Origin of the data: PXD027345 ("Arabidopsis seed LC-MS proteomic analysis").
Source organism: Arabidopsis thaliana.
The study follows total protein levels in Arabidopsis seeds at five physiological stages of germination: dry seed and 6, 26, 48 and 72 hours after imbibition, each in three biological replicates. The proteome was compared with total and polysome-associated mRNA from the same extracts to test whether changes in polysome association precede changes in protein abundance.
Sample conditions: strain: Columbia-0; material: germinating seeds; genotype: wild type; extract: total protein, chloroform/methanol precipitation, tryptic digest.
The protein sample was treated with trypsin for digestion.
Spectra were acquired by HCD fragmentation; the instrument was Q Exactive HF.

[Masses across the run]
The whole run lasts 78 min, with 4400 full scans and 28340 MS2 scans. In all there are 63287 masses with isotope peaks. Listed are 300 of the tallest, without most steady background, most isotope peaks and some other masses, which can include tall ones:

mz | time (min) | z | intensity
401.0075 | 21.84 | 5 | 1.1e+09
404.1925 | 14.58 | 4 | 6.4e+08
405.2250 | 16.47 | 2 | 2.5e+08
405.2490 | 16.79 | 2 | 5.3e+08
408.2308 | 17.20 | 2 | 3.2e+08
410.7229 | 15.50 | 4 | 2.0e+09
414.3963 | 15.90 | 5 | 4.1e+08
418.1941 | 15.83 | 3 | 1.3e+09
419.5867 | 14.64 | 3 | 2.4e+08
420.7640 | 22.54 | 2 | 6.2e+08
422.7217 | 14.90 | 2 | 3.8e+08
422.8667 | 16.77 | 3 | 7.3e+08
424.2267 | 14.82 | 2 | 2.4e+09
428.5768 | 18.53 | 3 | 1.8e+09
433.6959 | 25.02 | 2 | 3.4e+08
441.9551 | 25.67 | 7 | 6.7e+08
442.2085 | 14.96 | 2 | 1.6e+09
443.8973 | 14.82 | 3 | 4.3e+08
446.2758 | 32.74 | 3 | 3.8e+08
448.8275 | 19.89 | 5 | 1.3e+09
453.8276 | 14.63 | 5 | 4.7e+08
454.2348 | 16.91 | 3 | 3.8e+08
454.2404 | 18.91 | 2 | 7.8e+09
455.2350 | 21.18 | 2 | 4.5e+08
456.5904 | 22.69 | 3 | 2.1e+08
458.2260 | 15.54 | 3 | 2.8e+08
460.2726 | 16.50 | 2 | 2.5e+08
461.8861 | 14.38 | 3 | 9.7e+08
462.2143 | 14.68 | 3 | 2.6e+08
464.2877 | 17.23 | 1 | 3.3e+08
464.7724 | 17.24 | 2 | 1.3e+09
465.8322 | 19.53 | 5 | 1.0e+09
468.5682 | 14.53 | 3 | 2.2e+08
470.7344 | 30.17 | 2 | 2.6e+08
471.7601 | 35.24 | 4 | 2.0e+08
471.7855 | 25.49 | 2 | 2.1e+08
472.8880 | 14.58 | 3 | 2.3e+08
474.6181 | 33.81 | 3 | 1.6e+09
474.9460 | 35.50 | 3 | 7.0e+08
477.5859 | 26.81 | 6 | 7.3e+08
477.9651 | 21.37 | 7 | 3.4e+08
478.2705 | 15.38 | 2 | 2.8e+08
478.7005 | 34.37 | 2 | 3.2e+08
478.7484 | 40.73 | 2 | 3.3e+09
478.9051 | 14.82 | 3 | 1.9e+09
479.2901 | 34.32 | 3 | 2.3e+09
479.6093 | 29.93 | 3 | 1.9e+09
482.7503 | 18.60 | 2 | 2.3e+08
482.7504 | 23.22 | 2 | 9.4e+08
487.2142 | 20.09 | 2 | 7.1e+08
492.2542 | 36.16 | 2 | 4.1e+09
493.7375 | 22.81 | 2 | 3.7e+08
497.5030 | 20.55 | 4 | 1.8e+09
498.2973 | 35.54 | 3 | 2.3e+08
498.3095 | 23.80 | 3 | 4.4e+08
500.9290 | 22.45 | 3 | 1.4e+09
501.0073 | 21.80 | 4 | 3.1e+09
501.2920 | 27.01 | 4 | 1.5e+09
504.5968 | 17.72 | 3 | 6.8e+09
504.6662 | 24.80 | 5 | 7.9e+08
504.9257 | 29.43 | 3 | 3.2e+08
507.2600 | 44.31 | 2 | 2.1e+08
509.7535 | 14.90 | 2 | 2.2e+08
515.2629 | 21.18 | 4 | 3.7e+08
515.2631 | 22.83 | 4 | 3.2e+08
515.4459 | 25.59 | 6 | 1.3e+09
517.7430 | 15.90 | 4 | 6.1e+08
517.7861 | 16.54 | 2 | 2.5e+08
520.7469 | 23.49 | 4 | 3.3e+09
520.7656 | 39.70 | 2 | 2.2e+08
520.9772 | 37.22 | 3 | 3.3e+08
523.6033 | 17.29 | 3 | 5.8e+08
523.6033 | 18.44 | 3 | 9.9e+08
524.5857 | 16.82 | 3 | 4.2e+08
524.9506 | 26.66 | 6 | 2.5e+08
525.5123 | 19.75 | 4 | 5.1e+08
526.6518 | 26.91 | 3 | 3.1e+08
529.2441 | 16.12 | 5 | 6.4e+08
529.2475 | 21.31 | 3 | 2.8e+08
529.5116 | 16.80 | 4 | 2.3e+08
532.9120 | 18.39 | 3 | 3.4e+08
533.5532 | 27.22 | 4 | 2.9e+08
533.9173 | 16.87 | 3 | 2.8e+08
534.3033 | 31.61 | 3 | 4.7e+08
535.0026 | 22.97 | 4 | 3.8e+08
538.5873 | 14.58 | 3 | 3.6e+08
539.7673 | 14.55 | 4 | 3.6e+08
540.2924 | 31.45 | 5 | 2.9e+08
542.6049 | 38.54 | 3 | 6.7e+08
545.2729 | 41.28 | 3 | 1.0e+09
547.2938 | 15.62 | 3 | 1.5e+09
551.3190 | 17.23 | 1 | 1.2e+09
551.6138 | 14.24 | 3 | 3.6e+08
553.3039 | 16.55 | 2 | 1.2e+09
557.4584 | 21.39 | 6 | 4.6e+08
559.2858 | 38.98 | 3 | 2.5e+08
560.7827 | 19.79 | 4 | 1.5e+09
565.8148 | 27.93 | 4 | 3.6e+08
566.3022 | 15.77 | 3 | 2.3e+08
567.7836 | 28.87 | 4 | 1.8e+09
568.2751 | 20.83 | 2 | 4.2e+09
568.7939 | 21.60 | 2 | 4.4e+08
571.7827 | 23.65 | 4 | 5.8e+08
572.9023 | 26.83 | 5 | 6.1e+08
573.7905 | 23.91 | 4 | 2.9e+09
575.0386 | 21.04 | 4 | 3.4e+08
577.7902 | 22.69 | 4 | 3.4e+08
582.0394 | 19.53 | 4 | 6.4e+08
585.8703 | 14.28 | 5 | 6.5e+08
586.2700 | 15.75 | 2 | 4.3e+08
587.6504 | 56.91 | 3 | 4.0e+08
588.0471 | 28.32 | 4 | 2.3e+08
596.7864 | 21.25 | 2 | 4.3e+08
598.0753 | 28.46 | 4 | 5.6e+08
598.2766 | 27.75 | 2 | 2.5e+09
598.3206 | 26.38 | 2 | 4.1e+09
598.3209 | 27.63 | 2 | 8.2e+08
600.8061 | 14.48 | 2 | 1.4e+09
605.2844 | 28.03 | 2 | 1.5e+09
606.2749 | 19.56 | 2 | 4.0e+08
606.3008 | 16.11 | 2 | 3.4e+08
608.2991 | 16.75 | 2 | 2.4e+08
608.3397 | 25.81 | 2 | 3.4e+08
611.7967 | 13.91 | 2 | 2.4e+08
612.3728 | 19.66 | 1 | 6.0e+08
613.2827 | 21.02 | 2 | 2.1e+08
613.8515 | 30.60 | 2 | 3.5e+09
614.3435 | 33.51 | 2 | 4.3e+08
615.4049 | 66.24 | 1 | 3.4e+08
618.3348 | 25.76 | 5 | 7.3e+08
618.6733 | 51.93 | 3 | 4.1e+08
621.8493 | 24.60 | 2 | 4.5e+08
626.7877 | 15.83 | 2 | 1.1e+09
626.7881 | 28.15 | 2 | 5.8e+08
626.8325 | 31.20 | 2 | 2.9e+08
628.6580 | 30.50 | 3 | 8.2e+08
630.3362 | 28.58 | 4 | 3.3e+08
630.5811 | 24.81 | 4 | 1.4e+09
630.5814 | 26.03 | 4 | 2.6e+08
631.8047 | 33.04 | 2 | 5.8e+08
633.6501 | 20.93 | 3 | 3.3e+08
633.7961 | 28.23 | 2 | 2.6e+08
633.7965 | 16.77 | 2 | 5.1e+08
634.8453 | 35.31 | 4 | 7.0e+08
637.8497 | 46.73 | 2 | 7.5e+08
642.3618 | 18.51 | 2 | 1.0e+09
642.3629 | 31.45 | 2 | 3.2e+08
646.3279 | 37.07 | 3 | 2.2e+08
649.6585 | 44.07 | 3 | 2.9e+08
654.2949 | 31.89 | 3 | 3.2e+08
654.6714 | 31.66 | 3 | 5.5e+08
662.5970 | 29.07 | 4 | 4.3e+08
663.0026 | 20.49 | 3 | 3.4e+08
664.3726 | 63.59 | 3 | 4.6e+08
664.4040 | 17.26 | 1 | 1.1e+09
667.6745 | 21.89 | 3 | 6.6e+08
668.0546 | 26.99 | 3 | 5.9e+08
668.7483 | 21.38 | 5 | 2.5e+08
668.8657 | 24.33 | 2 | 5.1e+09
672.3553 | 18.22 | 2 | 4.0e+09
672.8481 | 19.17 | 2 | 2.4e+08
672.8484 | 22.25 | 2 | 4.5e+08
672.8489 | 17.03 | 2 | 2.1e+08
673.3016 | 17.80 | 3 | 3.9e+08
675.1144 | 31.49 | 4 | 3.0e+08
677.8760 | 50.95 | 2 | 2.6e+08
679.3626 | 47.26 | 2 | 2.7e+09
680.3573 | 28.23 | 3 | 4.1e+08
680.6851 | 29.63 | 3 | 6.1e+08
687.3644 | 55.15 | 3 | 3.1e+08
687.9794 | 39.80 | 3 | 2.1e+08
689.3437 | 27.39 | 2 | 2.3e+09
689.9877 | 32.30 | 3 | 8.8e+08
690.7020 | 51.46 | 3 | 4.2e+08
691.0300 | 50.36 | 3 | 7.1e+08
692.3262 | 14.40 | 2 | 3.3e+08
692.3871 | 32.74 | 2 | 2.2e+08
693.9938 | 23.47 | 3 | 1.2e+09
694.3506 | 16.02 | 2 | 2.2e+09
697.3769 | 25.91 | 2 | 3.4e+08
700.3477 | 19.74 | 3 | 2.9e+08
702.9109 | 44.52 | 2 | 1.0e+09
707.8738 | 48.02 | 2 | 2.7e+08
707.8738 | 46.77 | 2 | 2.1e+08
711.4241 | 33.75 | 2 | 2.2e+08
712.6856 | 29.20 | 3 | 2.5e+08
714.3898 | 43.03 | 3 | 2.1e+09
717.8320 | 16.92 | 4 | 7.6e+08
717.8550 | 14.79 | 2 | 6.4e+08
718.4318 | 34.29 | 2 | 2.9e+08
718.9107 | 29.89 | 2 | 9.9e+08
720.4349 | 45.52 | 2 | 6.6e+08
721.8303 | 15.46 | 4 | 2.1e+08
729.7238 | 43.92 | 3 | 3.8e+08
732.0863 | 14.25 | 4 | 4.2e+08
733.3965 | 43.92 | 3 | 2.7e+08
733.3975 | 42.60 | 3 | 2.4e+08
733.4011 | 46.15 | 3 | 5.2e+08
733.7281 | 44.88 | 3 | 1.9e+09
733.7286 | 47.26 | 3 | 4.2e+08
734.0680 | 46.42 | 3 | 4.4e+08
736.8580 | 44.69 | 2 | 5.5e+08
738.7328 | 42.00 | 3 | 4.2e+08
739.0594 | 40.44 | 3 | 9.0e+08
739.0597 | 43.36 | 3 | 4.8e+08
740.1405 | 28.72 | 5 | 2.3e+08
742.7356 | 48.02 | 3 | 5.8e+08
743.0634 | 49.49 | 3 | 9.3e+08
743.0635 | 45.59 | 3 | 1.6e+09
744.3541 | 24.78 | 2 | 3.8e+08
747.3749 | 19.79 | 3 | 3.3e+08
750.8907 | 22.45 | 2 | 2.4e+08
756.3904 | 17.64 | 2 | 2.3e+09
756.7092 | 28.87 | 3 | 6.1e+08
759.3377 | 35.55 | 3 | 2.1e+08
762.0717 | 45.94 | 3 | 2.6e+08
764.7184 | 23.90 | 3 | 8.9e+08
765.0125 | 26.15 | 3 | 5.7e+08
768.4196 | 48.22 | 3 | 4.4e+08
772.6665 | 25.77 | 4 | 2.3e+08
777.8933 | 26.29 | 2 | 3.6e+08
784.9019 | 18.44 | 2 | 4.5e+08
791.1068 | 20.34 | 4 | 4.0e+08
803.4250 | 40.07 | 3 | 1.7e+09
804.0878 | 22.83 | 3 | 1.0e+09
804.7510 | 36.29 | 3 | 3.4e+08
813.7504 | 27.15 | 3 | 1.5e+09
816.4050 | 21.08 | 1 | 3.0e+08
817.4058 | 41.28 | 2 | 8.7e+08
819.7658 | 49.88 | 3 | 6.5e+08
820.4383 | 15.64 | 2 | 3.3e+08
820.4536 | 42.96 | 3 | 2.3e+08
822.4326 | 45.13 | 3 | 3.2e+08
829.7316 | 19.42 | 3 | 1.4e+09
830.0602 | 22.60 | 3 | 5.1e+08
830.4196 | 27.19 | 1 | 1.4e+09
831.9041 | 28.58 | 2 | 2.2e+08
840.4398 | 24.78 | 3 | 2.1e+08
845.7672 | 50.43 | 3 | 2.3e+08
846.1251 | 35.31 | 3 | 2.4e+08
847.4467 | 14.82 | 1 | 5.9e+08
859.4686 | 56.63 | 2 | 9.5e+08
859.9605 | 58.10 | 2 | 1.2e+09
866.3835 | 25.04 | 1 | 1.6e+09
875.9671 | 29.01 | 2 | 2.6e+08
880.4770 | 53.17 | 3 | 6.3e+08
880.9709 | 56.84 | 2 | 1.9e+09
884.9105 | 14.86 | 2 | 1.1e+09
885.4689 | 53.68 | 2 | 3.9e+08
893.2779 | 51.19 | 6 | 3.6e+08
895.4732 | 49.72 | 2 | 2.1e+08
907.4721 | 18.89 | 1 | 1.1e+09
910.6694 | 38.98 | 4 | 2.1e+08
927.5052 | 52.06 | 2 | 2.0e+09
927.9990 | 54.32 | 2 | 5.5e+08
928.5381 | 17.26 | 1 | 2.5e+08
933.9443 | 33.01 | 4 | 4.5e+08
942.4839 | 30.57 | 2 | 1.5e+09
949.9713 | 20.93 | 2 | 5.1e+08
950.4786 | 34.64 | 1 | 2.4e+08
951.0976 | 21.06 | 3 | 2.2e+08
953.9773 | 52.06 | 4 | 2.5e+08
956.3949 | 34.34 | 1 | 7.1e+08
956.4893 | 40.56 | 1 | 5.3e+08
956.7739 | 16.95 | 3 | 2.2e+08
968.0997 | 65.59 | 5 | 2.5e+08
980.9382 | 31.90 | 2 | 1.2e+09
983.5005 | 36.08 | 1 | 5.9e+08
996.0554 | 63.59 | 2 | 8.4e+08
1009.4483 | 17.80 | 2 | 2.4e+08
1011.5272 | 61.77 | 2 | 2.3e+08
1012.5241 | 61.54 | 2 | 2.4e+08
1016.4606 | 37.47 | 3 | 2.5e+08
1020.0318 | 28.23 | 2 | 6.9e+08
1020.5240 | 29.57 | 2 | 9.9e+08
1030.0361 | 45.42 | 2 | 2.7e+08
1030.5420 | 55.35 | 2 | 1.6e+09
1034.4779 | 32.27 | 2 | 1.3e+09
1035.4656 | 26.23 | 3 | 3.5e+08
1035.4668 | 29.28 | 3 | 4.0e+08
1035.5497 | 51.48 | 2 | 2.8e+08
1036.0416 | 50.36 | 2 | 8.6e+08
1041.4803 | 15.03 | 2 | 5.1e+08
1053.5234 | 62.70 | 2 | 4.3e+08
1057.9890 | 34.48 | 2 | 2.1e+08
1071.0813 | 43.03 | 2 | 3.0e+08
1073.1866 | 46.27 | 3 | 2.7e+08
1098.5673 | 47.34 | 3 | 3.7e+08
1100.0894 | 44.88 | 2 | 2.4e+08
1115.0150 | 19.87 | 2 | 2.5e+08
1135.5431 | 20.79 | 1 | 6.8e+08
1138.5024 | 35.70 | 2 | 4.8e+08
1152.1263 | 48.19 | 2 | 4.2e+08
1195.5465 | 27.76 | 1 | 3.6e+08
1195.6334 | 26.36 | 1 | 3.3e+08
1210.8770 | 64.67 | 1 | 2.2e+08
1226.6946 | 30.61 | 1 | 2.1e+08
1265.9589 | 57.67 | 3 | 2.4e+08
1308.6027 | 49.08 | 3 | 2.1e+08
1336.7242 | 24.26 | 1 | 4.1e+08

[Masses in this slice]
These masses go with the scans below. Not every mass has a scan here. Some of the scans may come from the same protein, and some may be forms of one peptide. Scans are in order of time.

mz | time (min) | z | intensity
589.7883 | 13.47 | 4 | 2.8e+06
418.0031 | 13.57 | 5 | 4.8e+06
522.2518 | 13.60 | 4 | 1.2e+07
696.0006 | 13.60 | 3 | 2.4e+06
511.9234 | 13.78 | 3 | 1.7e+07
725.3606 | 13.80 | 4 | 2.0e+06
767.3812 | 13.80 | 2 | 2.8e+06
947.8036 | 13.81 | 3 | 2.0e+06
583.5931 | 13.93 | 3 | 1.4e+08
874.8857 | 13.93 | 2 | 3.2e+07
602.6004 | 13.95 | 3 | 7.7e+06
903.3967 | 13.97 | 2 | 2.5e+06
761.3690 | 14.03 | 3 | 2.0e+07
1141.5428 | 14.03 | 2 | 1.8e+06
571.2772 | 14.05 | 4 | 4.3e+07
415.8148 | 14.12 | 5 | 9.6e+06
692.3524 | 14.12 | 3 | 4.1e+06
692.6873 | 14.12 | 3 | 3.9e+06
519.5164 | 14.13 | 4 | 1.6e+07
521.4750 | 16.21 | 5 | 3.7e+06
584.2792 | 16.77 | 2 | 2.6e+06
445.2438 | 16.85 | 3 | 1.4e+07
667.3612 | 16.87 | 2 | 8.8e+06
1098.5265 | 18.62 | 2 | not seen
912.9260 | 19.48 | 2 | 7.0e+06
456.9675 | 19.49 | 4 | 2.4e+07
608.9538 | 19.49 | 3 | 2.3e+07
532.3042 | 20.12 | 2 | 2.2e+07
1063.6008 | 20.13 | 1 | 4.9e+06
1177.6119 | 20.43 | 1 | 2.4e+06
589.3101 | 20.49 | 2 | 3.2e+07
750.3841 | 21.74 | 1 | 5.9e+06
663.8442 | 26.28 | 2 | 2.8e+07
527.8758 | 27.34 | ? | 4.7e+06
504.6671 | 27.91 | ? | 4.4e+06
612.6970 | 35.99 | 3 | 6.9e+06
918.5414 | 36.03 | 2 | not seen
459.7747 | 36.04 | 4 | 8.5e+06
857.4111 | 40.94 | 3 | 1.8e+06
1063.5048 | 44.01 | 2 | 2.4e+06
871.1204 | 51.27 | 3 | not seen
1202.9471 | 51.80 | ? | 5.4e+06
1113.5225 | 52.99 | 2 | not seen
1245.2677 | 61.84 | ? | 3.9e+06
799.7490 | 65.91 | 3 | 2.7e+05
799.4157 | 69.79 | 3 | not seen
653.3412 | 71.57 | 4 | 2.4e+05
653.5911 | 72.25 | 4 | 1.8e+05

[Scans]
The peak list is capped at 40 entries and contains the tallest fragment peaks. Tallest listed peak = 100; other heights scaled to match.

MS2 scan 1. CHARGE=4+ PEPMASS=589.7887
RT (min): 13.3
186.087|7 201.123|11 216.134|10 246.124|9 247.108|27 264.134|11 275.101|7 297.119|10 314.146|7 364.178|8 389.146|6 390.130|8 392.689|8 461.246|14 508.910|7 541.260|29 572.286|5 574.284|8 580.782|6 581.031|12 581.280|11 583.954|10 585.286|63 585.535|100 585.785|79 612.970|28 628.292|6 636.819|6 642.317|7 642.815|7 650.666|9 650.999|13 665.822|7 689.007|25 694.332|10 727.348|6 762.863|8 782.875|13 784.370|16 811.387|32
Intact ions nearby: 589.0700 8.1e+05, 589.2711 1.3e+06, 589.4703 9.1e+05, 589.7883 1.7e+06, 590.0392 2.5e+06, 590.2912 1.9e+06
Interpreted peaks: internal QG at 186.087, internal IS at 201.123, internal SK at 216.134, a2 at 264.134, b2-NH3 at 275.101, y6^2+ at 364.178, b3-H2O at 389.146, b3-NH3 at 390.130, y7^2+ at 392.689, y4 at 461.246, y13^3+ at 508.910, y14^3+ at 541.260, y15^3+ at 583.954, precursor-H2O^4+ at 585.286, precursor-NH3^4+ at 585.535, precursor-NH3^4+ iso1 at 585.785, y16^3+ at 612.970, y11^2+ at 636.819, y17^3+ at 650.666, y17^3+ iso1 at 650.999, y18^3+ at 689.007, b12^2+ at 694.332, y6 at 727.348, y13^2+ at 762.863, y7 at 784.370, y14^2+ at 811.387
First choice: QYDISKPHDTTTK[+57.0215]GHETQGR, 0.65; QYDISKPH[+57.0215]DTTTKGHETQGR, 0.05
The peaks do not settle the modification site.
Protein: Oleosin 21.2 kDa (At5g40420, Q39165), if the peptide is right

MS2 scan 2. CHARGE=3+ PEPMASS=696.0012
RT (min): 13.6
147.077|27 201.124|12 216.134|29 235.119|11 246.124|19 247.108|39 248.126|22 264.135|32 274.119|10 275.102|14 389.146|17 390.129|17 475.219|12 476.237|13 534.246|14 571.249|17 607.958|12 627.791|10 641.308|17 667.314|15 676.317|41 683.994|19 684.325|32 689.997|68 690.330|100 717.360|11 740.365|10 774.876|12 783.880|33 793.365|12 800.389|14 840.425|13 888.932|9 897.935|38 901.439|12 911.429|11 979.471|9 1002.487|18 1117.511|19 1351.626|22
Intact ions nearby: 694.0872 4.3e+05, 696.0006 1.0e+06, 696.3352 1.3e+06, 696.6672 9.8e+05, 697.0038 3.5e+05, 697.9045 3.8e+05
Interpreted peaks: y1 at 147.077, internal IS at 201.124, internal SK at 216.134, internal PH at 235.119, y2 at 248.126, a2 at 264.135, b2-H2O at 274.119, b2-NH3 at 275.102, b3-H2O at 389.146, b3-NH3 at 390.129, b8-H2O^2+ at 476.237, b9-NH3^2+ at 534.246, y5 at 571.249, y11^2+ at 627.791, y12-H2O^2+ at 667.314, y12^2+ at 676.317, precursor-H2O^3+ at 689.997, precursor-NH3^3+ at 690.330, b6-H2O at 717.360, y13^2+ at 740.365, y14-H2O^2+ at 774.876, y14^2+ at 783.880, y7 at 800.389, y15^2+ at 840.425, y16-H2O^2+ at 888.932, y16^2+ at 897.935, y8 at 901.439, b16-NH3^2+ at 911.429, y17^2+ at 979.471, y9 at 1002.487, y10 at 1117.511, y12 at 1351.626
First choice: QYDISKPHDTTTKGHETQ, 0.99
Protein: Oleosin 21.2 kDa (At5g40420, Q39165)

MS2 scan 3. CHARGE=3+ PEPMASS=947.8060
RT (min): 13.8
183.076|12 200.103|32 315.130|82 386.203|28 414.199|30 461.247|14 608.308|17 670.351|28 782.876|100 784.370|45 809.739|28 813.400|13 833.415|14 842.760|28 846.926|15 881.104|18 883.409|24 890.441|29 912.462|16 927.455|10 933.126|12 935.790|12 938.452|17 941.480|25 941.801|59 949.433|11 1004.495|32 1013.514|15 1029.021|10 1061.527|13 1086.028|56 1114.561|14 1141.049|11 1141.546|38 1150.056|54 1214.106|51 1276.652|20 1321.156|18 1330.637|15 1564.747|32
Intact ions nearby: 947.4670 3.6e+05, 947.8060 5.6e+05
Interpreted peaks: b2-NH3 at 183.076, b2 at 200.103, b3 at 315.130, a4 at 386.203, b4 at 414.199, y4 at 461.247, y11^2+ at 608.308, b6 at 670.351, y14^2+ at 782.876, y7 at 784.370, b14^2+ at 813.400, b7 at 833.415, y22^3+ at 842.760, y15^2+ at 846.926, y23^3+ at 881.104, y16^2+ at 890.441, y8 at 912.462, precursor-NH3^3+ at 941.801, y18^2+ at 1004.495, y9 at 1013.514, b18^2+ at 1029.021, b9 at 1061.527, y19^2+ at 1086.028, y10 at 1114.561, y20-H2O^2+ at 1141.049, y20-NH3^2+ at 1141.546, y20^2+ at 1150.056, y21^2+ at 1214.106, b11 at 1276.652, y23^2+ at 1321.156, y12 at 1330.637, y14 at 1564.747
First choice: AQDVKQYDISKPHDTTTKGHETQGR at M+1, 0.99
Protein: Oleosin 21.2 kDa (At5g40420, Q39165)

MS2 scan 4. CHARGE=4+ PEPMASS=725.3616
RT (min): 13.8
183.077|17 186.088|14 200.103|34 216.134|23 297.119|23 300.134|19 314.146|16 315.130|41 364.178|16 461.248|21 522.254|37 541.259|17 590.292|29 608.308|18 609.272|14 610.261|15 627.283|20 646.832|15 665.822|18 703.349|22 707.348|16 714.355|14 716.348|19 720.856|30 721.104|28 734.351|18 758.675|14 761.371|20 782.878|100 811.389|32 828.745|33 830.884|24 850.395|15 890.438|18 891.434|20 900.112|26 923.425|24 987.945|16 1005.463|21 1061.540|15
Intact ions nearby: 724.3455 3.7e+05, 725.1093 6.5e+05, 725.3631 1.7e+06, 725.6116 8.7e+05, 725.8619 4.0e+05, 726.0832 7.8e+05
Interpreted peaks: b2-NH3 at 183.077, internal QG at 186.088, b2 at 200.103, internal SK at 216.134, b3-H2O at 297.119, b3 at 315.130, y6^2+ at 364.178, y4 at 461.248, y14^3+ at 522.254, y5 at 590.292, y11^2+ at 608.308, y12^2+ at 665.822, b12-H2O^2+ at 707.348, precursor-H2O^4+ at 720.856, precursor-NH3^4+ at 721.104, y13^2+ at 734.351, y14^2+ at 782.878, y16^2+ at 890.438
First choice: AQDVK[+58.0055]QYDISKPHDTTTKGHETQGR, 0.30
Protein: Oleosin 21.2 kDa (At5g40420, Q39165), if the peptide is right

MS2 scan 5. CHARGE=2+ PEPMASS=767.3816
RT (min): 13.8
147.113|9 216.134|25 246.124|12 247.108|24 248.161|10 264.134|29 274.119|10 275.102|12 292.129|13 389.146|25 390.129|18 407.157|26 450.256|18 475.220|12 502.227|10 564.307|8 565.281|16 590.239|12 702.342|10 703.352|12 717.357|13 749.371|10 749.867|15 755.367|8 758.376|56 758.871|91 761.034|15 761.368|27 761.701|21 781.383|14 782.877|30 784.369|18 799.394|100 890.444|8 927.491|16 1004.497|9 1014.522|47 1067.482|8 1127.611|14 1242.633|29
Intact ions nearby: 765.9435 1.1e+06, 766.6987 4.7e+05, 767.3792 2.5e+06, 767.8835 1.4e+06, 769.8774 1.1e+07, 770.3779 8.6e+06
Relative to scan 2, the neutral mass is about 552.23 Da lighter. Moved by the same mass, divided by the ion's charge: that scan's y7 to 248.161 (y2 here), y9 to 450.256 (y4 here), y10 to 565.281 (y5 here), y12 to 799.394 (y7 here), y15^2+ to 564.307 (y10^2+ here).
Interpreted peaks: y1 at 147.113, internal SK at 216.134, y2 at 248.161, a2 at 264.134, b2-H2O at 274.119, b2-NH3 at 275.102, b2 at 292.129, b3-H2O at 389.146, b3-NH3 at 390.129, b3 at 407.157, y4 at 450.256, b4-H2O at 502.227, y10^2+ at 564.307, y5 at 565.281, y6 at 702.342, y12^2+ at 703.352, b6-H2O at 717.357, precursor-H2O^2+ at 758.376, precursor-NH3^2+ at 758.871, y7-H2O at 781.383, y7 at 799.394, y8 at 927.491, y9 at 1014.522, b9-NH3 at 1067.482, y10 at 1127.611, y11 at 1242.633
First choice: QYDISKPHDTTTK, 0.99
Protein: Oleosin 21.2 kDa (At5g40420, Q39165)

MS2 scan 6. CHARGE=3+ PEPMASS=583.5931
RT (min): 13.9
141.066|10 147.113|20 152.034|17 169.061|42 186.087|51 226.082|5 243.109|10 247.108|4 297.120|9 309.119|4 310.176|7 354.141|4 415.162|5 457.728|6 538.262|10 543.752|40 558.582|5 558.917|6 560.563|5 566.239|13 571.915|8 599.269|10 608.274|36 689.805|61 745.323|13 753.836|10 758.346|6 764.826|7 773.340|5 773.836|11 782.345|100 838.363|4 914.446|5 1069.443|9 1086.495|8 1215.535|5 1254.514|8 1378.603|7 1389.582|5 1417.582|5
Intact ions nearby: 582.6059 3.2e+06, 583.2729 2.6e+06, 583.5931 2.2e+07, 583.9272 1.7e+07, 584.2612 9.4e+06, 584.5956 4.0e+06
Interpreted peaks: y1 at 147.113, b2-NH3 at 169.061, b2 at 186.087, b3-NH3 at 226.082, b3 at 243.109, y2 at 310.176, b4-NH3 at 354.141, y9^2+ at 457.728, y6 at 538.262, y11^2+ at 543.752, y12-H2O^2+ at 599.269, y12^2+ at 608.274, y13^2+ at 689.805, y14-NH3^2+ at 745.323, y14^2+ at 753.836, y8 at 758.346, y15-H2O^2+ at 773.340, y15-NH3^2+ at 773.836, y15^2+ at 782.345, y9 at 914.446, y11 at 1086.495, y12 at 1215.535, y13 at 1378.603
First choice: GQGQYEGDRGYGGGGYK, 0.99
Protein: Oleosin 21.2 kDa (At5g40420, Q39165)

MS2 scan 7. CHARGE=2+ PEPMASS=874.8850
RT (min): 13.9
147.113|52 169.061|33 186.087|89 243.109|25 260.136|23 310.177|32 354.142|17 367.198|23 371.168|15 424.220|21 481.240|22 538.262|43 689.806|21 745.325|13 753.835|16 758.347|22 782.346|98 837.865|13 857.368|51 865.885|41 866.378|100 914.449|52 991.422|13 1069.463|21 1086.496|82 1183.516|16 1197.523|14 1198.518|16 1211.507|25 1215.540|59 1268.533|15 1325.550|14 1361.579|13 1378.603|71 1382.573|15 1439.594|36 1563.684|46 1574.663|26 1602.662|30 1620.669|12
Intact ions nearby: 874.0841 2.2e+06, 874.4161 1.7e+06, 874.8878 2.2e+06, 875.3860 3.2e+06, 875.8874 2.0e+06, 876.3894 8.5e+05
The same neutral mass as scan 6, in a different charge state and at about the same time. Recurring here: scan 6's y8, y9, y11, y12, y13, y13^2+, y14^2+ and y15^2+.
Interpreted peaks: y1 at 147.113, b2-NH3 at 169.061, b2 at 186.087, b3 at 243.109, y2 at 310.177, b4-NH3 at 354.142, y3 at 367.198, b4 at 371.168, y4 at 424.220, y5 at 481.240, y6 at 538.262, y13^2+ at 689.806, y14-NH3^2+ at 745.325, y14^2+ at 753.835, y8 at 758.347, y15^2+ at 782.346, y16-NH3^2+ at 837.865, precursor-H2O^2+ at 865.885, precursor-NH3^2+ at 866.378, y9 at 914.449, b9 at 991.422, y11-NH3 at 1069.463, y11 at 1086.496, a11 at 1183.516, y12-H2O at 1197.523, y12-NH3 at 1198.518, b11 at 1211.507, y12 at 1215.540, b12 at 1268.533, b13 at 1325.550, y13-NH3 at 1361.579, y13 at 1378.603, b14 at 1382.573, b15 at 1439.594, y15 at 1563.684, a16 at 1574.663, b16 at 1602.662
First choice: GQGQYEGDRGYGGGGYK, 0.99
Protein: Oleosin 21.2 kDa (At5g40420, Q39165)

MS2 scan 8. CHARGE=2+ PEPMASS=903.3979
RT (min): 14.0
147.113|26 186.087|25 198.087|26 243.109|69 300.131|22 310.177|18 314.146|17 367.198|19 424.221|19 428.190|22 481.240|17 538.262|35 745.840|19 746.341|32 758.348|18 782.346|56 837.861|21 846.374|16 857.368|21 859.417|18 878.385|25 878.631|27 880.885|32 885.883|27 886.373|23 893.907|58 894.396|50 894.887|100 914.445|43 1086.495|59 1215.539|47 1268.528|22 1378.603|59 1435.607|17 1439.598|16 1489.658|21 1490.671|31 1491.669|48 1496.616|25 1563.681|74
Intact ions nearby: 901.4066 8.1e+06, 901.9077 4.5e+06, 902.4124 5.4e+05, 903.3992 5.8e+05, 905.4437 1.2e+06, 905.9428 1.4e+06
Relative to scan 6, this peptide measures about 57.02 Da heavier. The peaks in common include scan 6's y2, y6, y8, y9, y11, y12, y13 and y15^2+. Shifted by that mass: scan 6's b2 to 243.109, b3 to 300.131.
Interpreted peaks: y1 at 147.113, internal QG at 186.087, b2 at 243.109, b3 at 300.131, y2 at 310.177, internal QGQ at 314.146, y3 at 367.198, y4 at 424.221, b4 at 428.190, y5 at 481.240, y6 at 538.262, y8 at 758.348, y15^2+ at 782.346, y16-NH3^2+ at 837.861, y16^2+ at 846.374, precursor-H2O^2+ at 894.396, precursor-NH3^2+ at 894.887, y9 at 914.445, y11 at 1086.495, y12 at 1215.539, b11 at 1268.528, y13 at 1378.603, b14 at 1439.598, b15 at 1496.616, y15 at 1563.681
First choice: [+57.0215]-GQGQYEGDRGYGGGGYK, 0.85
Protein: Oleosin 21.2 kDa (At5g40420, Q39165)

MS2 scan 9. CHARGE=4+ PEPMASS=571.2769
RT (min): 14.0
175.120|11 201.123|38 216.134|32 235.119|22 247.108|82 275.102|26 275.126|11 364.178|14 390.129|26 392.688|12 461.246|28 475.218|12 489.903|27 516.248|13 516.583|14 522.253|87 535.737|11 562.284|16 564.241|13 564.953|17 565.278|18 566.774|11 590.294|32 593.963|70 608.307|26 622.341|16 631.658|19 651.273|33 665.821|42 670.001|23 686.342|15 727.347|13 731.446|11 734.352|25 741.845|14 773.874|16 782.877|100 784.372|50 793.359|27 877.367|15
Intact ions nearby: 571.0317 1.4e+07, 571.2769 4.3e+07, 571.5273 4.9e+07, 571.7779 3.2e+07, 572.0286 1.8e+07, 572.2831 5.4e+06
Interpreted peaks: y1 at 175.120, internal IS at 201.123, internal SK at 216.134, internal PH at 235.119, a2 at 247.108, b2 at 275.102, y6^2+ at 364.178, b3 at 390.129, y7^2+ at 392.688, y4 at 461.246, y13^3+ at 489.903, y14^3+ at 522.253, y15^3+ at 564.953, precursor-H2O^4+ at 566.774, y5 at 590.294, y16^3+ at 593.963, y11^2+ at 608.307, y17^3+ at 631.658, y12^2+ at 665.821, y18^3+ at 670.001, y6 at 727.347, y13^2+ at 734.352, y14-H2O^2+ at 773.874, y14^2+ at 782.877, y7 at 784.372
First choice: [-17.0265]-QYDISKPHDTTTKGHETQGR, 0.99
Protein: Oleosin 21.2 kDa (At5g40420, Q39165)

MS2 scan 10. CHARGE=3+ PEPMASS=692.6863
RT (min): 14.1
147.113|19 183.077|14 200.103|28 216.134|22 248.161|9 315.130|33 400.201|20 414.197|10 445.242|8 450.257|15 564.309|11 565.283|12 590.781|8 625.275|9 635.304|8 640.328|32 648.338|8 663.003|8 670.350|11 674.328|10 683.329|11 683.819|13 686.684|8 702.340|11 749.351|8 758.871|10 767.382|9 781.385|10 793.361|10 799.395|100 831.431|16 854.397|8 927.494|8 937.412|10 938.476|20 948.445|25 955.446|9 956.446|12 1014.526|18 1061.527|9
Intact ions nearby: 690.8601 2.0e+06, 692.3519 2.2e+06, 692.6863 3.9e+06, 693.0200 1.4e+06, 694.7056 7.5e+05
Interpreted peaks: y1 at 147.113, b2-NH3 at 183.077, b2 at 200.103, internal SK at 216.134, y2 at 248.161, b3 at 315.130, y7^2+ at 400.201, b4 at 414.197, y4 at 450.257, y10^2+ at 564.309, y5 at 565.283, b6 at 670.350, precursor-NH3^3+ at 686.684, y6 at 702.340, y13-NH3^2+ at 758.871, y13^2+ at 767.382, y7-H2O at 781.385, y7 at 799.395, y14^2+ at 831.431, y8 at 927.494, y16^2+ at 938.476, b8 at 948.445, y9 at 1014.526, b9 at 1061.527
First choice: AQDVKQYDISKPHDTTTK at M+1, 0.99
Protein: Oleosin 21.2 kDa (At5g40420, Q39165)

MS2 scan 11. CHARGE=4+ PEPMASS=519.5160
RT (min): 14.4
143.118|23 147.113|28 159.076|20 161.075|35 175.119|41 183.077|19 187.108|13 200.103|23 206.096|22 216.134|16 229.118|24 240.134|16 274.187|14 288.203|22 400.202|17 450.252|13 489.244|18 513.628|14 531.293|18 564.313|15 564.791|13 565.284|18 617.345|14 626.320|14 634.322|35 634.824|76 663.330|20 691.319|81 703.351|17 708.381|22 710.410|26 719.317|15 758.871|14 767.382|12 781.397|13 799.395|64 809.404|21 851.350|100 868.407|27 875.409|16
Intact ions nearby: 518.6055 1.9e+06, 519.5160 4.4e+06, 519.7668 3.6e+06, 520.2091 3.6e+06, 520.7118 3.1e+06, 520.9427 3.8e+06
Relative to scan 5, this peptide measures about 541.29 Da heavier. Shared peaks include scan 5's y1, y4, y5, y7 and y12^2+.
Interpreted peaks: y1 at 147.113, b2-NH3 at 183.077, b2 at 200.103, y7^2+ at 400.202, y4 at 450.252, y5 at 565.284, y12^2+ at 703.351, y13-NH3^2+ at 758.871, y13^2+ at 767.382, y7 at 799.395
First choice: AQDVKQYDISKPHDTTTK, 0.90
Protein: Oleosin 21.2 kDa (At5g40420, Q39165)

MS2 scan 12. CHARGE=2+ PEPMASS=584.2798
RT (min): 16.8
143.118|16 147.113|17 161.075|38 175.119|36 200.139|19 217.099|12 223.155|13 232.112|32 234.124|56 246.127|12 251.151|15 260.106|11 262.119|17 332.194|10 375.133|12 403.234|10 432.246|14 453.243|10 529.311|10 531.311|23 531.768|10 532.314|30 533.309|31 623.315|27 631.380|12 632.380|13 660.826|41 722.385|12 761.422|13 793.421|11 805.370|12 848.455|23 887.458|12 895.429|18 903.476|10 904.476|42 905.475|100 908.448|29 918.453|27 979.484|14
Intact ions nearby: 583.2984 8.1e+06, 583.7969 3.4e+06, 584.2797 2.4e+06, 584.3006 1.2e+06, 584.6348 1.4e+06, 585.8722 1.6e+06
Interpreted peaks: y1 at 147.113, a1 at 161.075, a2 at 232.112, b2 at 260.106, y3 at 332.194, b3 at 375.133, y4 at 403.234, y6 at 623.315, y7 at 722.385, y8 at 793.421, y9 at 908.448, y10 at 979.484
First choice: [+57.0215]-MADAVGYAGQK, 0.75; M[+57.0215]ADAVGYAGQK, 0.15
The peaks do not settle the modification site.
Protein: Oleosin 21.2 kDa (At5g40420, Q39165)

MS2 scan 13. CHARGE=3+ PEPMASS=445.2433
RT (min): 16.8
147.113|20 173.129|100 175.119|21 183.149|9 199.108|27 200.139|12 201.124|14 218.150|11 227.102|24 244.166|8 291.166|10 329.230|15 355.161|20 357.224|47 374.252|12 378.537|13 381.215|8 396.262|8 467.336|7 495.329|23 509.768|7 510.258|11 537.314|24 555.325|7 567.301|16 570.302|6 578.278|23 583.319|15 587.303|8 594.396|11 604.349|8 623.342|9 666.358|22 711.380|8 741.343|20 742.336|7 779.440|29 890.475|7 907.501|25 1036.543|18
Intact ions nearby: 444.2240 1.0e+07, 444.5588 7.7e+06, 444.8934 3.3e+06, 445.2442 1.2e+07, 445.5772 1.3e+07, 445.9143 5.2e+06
Interpreted peaks: a2 at 173.129, y1 at 175.119, internal PE-CO at 199.108, internal AK at 200.139, b2 at 201.124, internal PE at 227.102, internal PEQ at 355.161, y3-NH3 at 357.224, y3 at 374.252, y9^3+ at 378.537, y6-H2O^2+ at 381.215, y8-H2O^2+ at 509.768, y8-NH3^2+ at 510.258, y4 at 537.314, y9^2+ at 567.301, y5 at 666.358, y6 at 779.440, y7-NH3 at 890.475, y7 at 907.501, y8 at 1036.543
First choice: TVPEQLEYAKR, 0.98
Protein: Oleosin 21.2 kDa (At5g40420, Q39165)

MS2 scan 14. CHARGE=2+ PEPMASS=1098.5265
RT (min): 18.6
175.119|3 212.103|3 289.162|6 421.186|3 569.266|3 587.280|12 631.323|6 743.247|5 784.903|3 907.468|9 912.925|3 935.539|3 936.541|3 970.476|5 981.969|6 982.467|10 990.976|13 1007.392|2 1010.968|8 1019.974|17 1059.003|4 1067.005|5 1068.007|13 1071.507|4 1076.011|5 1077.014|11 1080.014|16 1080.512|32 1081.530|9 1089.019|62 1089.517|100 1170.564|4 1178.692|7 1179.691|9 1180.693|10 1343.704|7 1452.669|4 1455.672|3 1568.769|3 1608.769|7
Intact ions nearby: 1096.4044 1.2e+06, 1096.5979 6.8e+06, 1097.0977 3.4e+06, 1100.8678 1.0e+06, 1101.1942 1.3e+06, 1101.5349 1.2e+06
Interpreted peaks: y1 at 175.119, y3 at 289.162, b5-H2O at 569.266, b5 at 587.280, y15^2+ at 912.925, y16-H2O^2+ at 981.969, y16-H2O^2+ iso1 at 982.467, y16^2+ at 990.976, b17^2+ at 1010.968, precursor-H2O^2+ at 1089.019, precursor-NH3^2+ at 1089.517, y12 at 1452.669, y13 at 1608.769
First choice: VDRTDRHFQFQSPYEGGR at M+1, 0.90
Protein: Oleosin 21.2 kDa (At5g40420, Q39165)

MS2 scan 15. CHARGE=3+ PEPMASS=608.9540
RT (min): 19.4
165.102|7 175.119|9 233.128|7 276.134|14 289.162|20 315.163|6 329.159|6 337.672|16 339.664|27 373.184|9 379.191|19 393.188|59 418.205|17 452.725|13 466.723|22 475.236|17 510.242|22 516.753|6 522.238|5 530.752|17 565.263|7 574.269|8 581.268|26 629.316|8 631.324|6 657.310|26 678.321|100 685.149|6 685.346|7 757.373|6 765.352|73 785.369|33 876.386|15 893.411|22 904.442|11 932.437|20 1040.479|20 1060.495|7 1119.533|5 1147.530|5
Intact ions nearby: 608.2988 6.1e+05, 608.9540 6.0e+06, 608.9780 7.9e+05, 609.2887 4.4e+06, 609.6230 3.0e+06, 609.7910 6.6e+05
Interpreted peaks: y1 at 175.119, internal FQ at 276.134, y3 at 289.162, b5^2+ at 329.159, y6^2+ at 339.664, b3 at 373.184, b6^2+ at 393.188, y4 at 418.205, b7^2+ at 466.723, b4 at 510.242, b8-NH3^2+ at 522.238, b8^2+ at 530.752, b9-H2O^2+ at 565.263, b9^2+ at 574.269, y5 at 581.268, a5 at 629.316, b5 at 657.310, y6 at 678.321, a6 at 757.373, y7 at 765.352, b6 at 785.369, y8-NH3 at 876.386, y8 at 893.411, a7 at 904.442, b7 at 932.437, y9 at 1040.479, b8 at 1060.495, a9 at 1119.533, b9 at 1147.530
First choice: TDRHFQFQSPYEGGR, 0.99
Protein: Oleosin 21.2 kDa (At5g40420, Q39165)

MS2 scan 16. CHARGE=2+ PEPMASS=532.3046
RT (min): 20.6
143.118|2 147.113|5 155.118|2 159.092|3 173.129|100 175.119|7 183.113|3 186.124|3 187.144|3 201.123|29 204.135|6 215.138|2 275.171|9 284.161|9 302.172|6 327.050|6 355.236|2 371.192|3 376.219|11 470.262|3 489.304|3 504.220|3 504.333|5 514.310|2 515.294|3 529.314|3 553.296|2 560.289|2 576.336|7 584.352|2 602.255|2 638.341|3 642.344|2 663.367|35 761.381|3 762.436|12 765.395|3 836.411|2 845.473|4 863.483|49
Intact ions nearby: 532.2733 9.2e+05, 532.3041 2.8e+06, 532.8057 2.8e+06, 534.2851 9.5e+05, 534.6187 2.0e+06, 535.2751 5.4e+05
Interpreted peaks: y1 at 147.113, a2 at 173.129, b2-H2O at 183.113, y2-H2O at 186.124, internal LT-CO at 187.144, b2 at 201.123, y2 at 204.135, internal LT at 215.138, y3 at 275.171, b3-H2O at 284.161, b3 at 302.172, y4 at 376.219, b5-H2O at 470.262, y5 at 489.304, y6 at 576.336, y7 at 663.367, y8 at 762.436, y9-H2O at 845.473, y9 at 863.483
First choice: TVTVSSLTAGK, 0.99
Protein: Peroxiredoxin-2E, chloroplastic (PRXIIE, Q949U7)

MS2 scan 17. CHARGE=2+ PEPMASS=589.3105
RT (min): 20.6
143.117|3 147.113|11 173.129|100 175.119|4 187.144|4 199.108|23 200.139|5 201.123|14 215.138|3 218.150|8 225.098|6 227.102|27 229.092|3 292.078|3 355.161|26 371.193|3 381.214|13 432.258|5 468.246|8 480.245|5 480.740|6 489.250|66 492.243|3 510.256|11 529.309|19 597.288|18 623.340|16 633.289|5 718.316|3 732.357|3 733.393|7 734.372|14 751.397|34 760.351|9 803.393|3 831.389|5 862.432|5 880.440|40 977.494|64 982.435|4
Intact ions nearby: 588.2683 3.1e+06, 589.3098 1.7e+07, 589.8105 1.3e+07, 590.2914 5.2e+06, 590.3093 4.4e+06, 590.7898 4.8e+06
Against scan 13, the neutral mass is about 156.10 Da lighter. The peaks in common include scan 13's b2. Shifted by that mass: scan 13's y3 to 218.150 (y2 here), y4 to 381.214 (y3 here), y5 to 510.256 (y4 here), y6 to 623.340 (y5 here), y7 to 751.397 (y6 here).
Interpreted peaks: y1 at 147.113, a2 at 173.129, internal PE-CO at 199.108, y2-H2O at 200.139, b2 at 201.123, y2 at 218.150, internal PE at 227.102, internal PEQ at 355.161, internal EQL at 371.193, y3 at 381.214, internal PEQL at 468.246, y8-H2O^2+ at 480.245, y8-NH3^2+ at 480.740, y8^2+ at 489.250, y4-H2O at 492.243, y4 at 510.256, internal PEQLE at 597.288, y5 at 623.340, y6-H2O at 733.393, y6-NH3 at 734.372, y6 at 751.397, internal PEQLEY at 760.351, y7-H2O at 862.432, y7 at 880.440, y8 at 977.494
First choice: TVPEQLEYAK, 0.99
Protein: Oleosin 21.2 kDa (At5g40420, Q39165)

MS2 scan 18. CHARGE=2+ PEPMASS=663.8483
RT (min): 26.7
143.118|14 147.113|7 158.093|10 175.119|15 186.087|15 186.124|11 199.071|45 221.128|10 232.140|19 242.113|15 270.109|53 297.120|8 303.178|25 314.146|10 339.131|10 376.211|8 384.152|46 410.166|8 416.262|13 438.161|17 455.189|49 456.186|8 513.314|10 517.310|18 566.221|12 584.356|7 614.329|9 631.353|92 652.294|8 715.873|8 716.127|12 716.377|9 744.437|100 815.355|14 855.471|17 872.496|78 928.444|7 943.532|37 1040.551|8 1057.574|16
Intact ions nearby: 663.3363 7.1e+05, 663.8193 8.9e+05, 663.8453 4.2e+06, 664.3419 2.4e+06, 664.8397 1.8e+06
Interpreted peaks: none
First choice: no peptide assigned

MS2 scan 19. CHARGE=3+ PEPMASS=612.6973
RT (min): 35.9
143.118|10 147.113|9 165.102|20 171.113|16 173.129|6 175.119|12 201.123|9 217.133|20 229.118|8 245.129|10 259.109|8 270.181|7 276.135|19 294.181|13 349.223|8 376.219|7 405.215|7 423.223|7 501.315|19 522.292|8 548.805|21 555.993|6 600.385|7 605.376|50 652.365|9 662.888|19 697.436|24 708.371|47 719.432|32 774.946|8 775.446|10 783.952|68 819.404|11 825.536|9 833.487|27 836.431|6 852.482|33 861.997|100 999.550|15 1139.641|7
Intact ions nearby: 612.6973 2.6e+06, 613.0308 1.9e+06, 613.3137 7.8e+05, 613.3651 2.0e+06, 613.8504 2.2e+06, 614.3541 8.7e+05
Interpreted peaks: a2 at 143.118, b2 at 171.113, y1 at 175.119, internal VE-CO at 201.123, internal VE at 229.118, b3 at 270.181, y7^2+ at 349.223, y5 at 501.315, y15^3+ at 555.993, y6 at 600.385, y11^2+ at 605.376, y12^2+ at 662.888, y7 at 697.436, y13^2+ at 719.432, y14-H2O^2+ at 774.946, y14-NH3^2+ at 775.446, y14^2+ at 783.952, y8 at 825.536, y15^2+ at 833.487, y16^2+ at 861.997, b10 at 1139.641
First choice: LGVELDLRDKPVGLGVR, 0.99
Protein: Peroxiredoxin-2E, chloroplastic (PRXIIE, Q949U7)

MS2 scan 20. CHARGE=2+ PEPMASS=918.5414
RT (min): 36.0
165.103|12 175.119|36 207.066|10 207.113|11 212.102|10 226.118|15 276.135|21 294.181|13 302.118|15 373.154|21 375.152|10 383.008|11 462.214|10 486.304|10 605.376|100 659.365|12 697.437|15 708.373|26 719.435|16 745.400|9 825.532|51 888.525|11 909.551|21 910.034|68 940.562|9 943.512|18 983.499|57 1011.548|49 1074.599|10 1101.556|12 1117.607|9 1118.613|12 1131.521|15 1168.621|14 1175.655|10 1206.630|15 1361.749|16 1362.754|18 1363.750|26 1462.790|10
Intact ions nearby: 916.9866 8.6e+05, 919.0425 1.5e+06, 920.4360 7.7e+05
The same neutral mass as scan 19, at another charge and at about the same time. Recurring here: scan 19's y1, y7, y8, y11^2+ and y13^2+.
Interpreted peaks: y1 at 175.119, y11^2+ at 605.376, y7 at 697.437, y13^2+ at 719.435, y8 at 825.532, precursor-NH3^2+ at 910.034, y9 at 940.562, b9 at 1011.548
First choice: LGVELDLRDKPVGLGVR, 0.90
Protein: Peroxiredoxin-2E, chloroplastic (PRXIIE, Q949U7)

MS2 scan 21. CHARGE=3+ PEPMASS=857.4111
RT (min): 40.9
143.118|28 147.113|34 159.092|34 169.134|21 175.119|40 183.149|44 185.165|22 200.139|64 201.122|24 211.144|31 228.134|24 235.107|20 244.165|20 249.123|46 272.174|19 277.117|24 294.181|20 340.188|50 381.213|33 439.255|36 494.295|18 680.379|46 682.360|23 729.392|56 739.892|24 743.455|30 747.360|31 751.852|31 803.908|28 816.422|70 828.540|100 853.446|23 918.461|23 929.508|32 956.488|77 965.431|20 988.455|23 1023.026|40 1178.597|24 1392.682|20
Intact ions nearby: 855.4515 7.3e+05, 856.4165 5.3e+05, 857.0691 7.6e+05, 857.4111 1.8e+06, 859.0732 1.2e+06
Interpreted peaks: none
First choice: unidentified

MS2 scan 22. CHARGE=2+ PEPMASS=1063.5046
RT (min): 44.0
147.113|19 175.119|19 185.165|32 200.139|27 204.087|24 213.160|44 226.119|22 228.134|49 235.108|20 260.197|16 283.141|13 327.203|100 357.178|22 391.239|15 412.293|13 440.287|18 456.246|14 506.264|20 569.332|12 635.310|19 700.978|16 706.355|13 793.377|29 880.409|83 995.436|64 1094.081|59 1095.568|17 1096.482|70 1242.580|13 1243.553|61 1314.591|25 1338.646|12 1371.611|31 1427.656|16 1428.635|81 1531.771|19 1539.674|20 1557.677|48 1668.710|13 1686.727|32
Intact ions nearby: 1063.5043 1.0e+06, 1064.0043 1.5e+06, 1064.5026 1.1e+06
Interpreted peaks: y1 at 147.113, a2 at 185.165, internal LN-CO at 200.139, b2 at 213.160, internal LN at 228.134, y2 at 260.197, b3 at 327.203, internal NLE at 357.178, y3 at 391.239, a4 at 412.293, b4 at 440.287, y4 at 506.264, b5 at 569.332, y5 at 635.310, y7 at 793.377, y8 at 880.409, y9 at 995.436, y10 at 1096.482, y11 at 1243.553, y12 at 1314.591, y13 at 1371.611, y14 at 1428.635, y15-H2O at 1539.674, y15 at 1557.677, y16-H2O at 1668.710, y16 at 1686.727
First choice: VLNLEEGGAFTN[+0.9840]SSAEDMLK, 0.99
Protein: Peroxiredoxin-2E, chloroplastic (PRXIIE, Q949U7)

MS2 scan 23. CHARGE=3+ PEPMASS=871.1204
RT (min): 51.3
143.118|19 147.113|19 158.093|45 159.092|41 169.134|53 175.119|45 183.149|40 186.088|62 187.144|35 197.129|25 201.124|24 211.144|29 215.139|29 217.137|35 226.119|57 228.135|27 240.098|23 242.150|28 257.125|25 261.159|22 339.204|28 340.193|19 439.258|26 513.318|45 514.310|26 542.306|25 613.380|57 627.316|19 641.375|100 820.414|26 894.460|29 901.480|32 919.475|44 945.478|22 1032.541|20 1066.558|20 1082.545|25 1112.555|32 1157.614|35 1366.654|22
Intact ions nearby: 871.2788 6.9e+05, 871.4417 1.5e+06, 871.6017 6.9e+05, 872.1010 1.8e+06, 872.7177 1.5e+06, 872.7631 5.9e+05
Interpreted peaks: y1 at 147.113, imm(W) at 159.092, y6 at 820.414, y7-H2O at 901.480, y7 at 919.475, y8 at 1066.558, y19^2+ at 1112.555, y11 at 1366.654
First choice: SKGIDVIAC[+57.0215]ISVNDAFVMEAWRK at M+2, 0.85
Protein: Peroxiredoxin-2E, chloroplastic (PRXIIE, Q949U7)

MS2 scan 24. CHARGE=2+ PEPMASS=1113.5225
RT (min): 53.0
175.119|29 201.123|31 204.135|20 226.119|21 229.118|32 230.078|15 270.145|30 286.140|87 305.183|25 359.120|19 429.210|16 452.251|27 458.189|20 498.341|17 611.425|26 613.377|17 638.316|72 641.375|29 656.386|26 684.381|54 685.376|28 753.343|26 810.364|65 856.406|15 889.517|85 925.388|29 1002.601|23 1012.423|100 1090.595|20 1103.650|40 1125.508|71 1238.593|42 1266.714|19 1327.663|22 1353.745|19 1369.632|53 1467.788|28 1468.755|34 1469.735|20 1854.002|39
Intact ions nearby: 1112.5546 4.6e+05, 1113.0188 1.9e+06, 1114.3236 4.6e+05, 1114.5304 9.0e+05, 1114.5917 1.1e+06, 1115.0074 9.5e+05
Interpreted peaks: a2 at 201.123, y2 at 204.135, b2 at 229.118, internal ND at 230.078, b3 at 286.140, y3 at 305.183, internal NDE at 359.120, y4 at 452.251, internal NDEV at 458.189, y6 at 638.316, y7 at 753.343, y8 at 810.364, b8 at 856.406, y9 at 925.388, y10 at 1012.423, y11 at 1125.508, y12 at 1238.593, y13 at 1369.632
First choice: DLGINDEVMLLSDGN[+0.9840]GEFTGK at M+1, 0.90
Protein: Peroxiredoxin-2E, chloroplastic (PRXIIE, Q949U7)

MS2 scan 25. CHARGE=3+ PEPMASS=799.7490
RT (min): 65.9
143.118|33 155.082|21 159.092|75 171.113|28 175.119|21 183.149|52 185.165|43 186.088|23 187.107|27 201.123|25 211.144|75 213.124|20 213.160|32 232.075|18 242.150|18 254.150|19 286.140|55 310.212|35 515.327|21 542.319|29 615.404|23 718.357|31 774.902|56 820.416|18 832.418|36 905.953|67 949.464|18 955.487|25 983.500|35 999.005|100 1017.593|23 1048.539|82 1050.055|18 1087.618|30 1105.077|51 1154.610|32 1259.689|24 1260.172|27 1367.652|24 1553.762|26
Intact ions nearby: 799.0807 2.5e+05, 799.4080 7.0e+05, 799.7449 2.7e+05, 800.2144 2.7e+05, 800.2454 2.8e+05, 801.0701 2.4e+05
Interpreted peaks: a2 at 143.118, imm(W) at 159.092, b2 at 171.113, b3 at 286.140, y4-H2O at 542.319, y6 at 820.416, y16^2+ at 949.464, y8-H2O at 1048.539, y11 at 1367.652, y13 at 1553.762
First choice: GIDVIAC[+57.0215]ISVN[+0.9840]DAFVMEAWRK at M+2, 0.30
Protein: Peroxiredoxin-2E, chloroplastic (PRXIIE, Q949U7), if the peptide is right

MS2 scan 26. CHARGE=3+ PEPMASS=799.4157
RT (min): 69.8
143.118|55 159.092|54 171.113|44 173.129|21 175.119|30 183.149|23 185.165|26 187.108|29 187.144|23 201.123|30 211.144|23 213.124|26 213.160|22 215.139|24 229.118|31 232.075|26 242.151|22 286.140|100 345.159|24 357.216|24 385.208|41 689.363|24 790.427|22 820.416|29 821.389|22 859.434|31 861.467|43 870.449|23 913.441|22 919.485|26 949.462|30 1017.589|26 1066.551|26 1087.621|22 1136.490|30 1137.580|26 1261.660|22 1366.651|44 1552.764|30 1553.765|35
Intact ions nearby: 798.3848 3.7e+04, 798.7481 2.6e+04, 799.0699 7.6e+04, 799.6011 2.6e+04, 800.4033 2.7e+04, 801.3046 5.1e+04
Interpreted peaks: a2 at 143.118, imm(W) at 159.092, b2 at 171.113, internal IS-CO at 173.129, internal VI-CO at 185.165, internal SV at 187.108, internal IS at 201.123, internal VI at 213.160, internal ID at 229.118, internal AC[+57.0215] at 232.075, b3 at 286.140, internal IAC[+57.0215] at 345.159, a4 at 357.216, b4 at 385.208, y5 at 689.363, y6 at 820.416, y15^2+ at 913.441, y7 at 919.485, y8 at 1066.551, y9 at 1137.580, y11 at 1366.651, y13 at 1552.764, y13 iso1 at 1553.765
First choice: GIDVIAC[+57.0215]ISVNDAFVMEAWRK at M+2, 0.90
Protein: Peroxiredoxin-2E, chloroplastic (PRXIIE, Q949U7)

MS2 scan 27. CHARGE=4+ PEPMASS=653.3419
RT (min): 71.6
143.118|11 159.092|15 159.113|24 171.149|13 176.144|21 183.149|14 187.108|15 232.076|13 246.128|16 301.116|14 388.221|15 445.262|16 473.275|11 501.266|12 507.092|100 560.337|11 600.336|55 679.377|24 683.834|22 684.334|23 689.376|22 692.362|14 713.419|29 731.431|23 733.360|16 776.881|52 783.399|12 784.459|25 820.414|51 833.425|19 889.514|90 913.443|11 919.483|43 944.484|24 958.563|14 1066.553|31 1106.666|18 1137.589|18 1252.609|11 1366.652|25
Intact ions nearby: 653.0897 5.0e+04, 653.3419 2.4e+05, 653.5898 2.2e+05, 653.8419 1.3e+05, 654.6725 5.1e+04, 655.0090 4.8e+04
Interpreted peaks: imm(W) at 159.092, internal SV-CO at 159.113, internal SV at 187.108, internal AC[+57.0215] at 232.076, internal NDA at 301.116, a5 at 473.275, b5 at 501.266, y4 at 560.337, b6 at 600.336, y11^2+ at 683.834, y11^2+ iso1 at 684.334, y5 at 689.376, b7 at 713.419, y12^2+ at 733.360, y13^2+ at 776.881, b8 at 784.459, y6 at 820.414, y14^2+ at 833.425, y15^2+ at 913.443, y7 at 919.483, b9 at 944.484, y8 at 1066.553, y9 at 1137.589, y10 at 1252.609, y11 at 1366.652
First choice: SKGIDVIAC[+57.0215]ISVNDAFVMEAWRK at M+1, 0.99
Protein: Peroxiredoxin-2E, chloroplastic (PRXIIE, Q949U7)

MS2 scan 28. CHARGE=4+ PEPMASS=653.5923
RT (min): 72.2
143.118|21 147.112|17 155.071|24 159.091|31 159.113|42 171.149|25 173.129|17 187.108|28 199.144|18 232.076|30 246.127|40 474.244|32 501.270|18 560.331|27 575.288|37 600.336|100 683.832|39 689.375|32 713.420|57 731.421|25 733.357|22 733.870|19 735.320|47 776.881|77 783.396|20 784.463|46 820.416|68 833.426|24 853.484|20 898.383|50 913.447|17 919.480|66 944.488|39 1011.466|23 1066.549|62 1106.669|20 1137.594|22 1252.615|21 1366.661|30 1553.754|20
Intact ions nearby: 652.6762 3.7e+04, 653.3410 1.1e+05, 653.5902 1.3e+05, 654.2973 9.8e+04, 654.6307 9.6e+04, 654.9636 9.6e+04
Interpreted peaks: y1 at 147.112, imm(W) at 159.091, internal SV-CO at 159.113, internal SV at 187.108, internal AC[+57.0215] at 232.076, b5 at 501.270, y4 at 560.331, b6 at 600.336, y11^2+ at 683.832, y5 at 689.375, b7 at 713.420, y12^2+ at 733.357, y13^2+ at 776.881, b8 at 784.463, y6 at 820.416, y14^2+ at 833.426, y15^2+ at 913.447, y7 at 919.480, b9 at 944.488, y8 at 1066.549, y9 at 1137.594, y10 at 1252.615, y11 at 1366.661
First choice: SKGIDVIAC[+57.0215]ISVNDAFVMEAWRK at M+2, 0.99
Protein: Peroxiredoxin-2E, chloroplastic (PRXIIE, Q949U7)

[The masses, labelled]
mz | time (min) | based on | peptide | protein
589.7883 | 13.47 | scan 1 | QYDISKPHDTTTK[+57.0215]GHETQGR (uncertain) | At5g40420, if the peptide is right
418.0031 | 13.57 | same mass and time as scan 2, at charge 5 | QYDISKPHDTTTKGHETQ | At5g40420
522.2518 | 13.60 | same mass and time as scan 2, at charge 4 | QYDISKPHDTTTKGHETQ | At5g40420
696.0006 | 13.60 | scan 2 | QYDISKPHDTTTKGHETQ | At5g40420
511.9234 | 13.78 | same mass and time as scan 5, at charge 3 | QYDISKPHDTTTK | At5g40420
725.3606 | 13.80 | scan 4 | AQDVK[+58.0055]QYDISKPHDTTTKGHETQGR (only a guess) | At5g40420, if the peptide is right
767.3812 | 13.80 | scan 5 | QYDISKPHDTTTK | At5g40420
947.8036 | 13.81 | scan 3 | AQDVKQYDISKPHDTTTKGHETQGR at M+1 | At5g40420
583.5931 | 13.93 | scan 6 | GQGQYEGDRGYGGGGYK | At5g40420
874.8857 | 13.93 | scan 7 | GQGQYEGDRGYGGGGYK | At5g40420
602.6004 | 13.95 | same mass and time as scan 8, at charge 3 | [+57.0215]-GQGQYEGDRGYGGGGYK | At5g40420
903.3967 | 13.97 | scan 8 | [+57.0215]-GQGQYEGDRGYGGGGYK | At5g40420
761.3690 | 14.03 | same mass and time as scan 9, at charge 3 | [-17.0265]-QYDISKPHDTTTKGHETQGR | At5g40420
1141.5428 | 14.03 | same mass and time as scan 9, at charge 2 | [-17.0265]-QYDISKPHDTTTKGHETQGR | At5g40420
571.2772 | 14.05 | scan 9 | [-17.0265]-QYDISKPHDTTTKGHETQGR | At5g40420
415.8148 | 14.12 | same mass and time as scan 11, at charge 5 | AQDVKQYDISKPHDTTTK | At5g40420
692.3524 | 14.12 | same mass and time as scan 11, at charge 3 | AQDVKQYDISKPHDTTTK | At5g40420
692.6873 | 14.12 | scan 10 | AQDVKQYDISKPHDTTTK at M+1 | At5g40420
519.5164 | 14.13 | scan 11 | AQDVKQYDISKPHDTTTK | At5g40420
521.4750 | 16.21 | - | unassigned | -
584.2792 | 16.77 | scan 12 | [+57.0215]-MADAVGYAGQK (site uncertain) | At5g40420
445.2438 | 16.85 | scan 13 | TVPEQLEYAKR | At5g40420
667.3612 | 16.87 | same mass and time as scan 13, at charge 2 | TVPEQLEYAKR | At5g40420
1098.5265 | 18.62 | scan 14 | VDRTDRHFQFQSPYEGGR at M+1 | At5g40420
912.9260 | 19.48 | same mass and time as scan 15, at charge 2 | TDRHFQFQSPYEGGR | At5g40420
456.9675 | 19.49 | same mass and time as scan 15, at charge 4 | TDRHFQFQSPYEGGR | At5g40420
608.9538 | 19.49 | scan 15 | TDRHFQFQSPYEGGR | At5g40420
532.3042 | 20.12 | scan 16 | TVTVSSLTAGK | PRXIIE
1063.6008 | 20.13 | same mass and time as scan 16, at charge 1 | TVTVSSLTAGK | PRXIIE
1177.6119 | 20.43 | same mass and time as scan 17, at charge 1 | TVPEQLEYAK | At5g40420
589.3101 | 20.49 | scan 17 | TVPEQLEYAK | At5g40420
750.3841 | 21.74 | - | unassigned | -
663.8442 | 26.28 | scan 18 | unassigned | -
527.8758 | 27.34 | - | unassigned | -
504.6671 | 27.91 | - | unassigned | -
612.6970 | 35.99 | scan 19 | LGVELDLRDKPVGLGVR | PRXIIE
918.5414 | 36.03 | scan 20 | LGVELDLRDKPVGLGVR | PRXIIE
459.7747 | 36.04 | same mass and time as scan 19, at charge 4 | LGVELDLRDKPVGLGVR | PRXIIE
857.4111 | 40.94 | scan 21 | unassigned | -
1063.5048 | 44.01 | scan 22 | VLNLEEGGAFTN[+0.9840]SSAEDMLK | PRXIIE
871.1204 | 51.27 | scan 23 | SKGIDVIAC[+57.0215]ISVNDAFVMEAWRK at M+2 | PRXIIE
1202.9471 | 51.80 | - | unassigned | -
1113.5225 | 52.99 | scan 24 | DLGINDEVMLLSDGN[+0.9840]GEFTGK at M+1 | PRXIIE
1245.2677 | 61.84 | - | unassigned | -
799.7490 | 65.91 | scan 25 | GIDVIAC[+57.0215]ISVN[+0.9840]DAFVMEAWRK at M+2 (only a guess) | PRXIIE, if the peptide is right
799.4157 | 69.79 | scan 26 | GIDVIAC[+57.0215]ISVNDAFVMEAWRK at M+2 | PRXIIE
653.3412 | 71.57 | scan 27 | SKGIDVIAC[+57.0215]ISVNDAFVMEAWRK at M+1 | PRXIIE
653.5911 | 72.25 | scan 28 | SKGIDVIAC[+57.0215]ISVNDAFVMEAWRK at M+2 | PRXIIE

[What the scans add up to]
- Scans 2, 3, 5, 6, 7, 8, 9, 10, 11, 12, 13, 14, 15 and 17: 11 peptides of Oleosin 21.2 kDa (At5g40420, Q39165). These scans cover residues 7-41, 137-147, 149-159 and 171-195 of its 199 residues. Scans 1 and 4 may belong here too.
- Scans 16, 19, 20, 22, 23, 24, 26, 27 and 28: 6 peptides of Peroxiredoxin-2E, chloroplastic (PRXIIE, Q949U7). These scans cover residues 96-106, 138-198 and 213-232 of its 234 residues. Scan 25 may belong here too.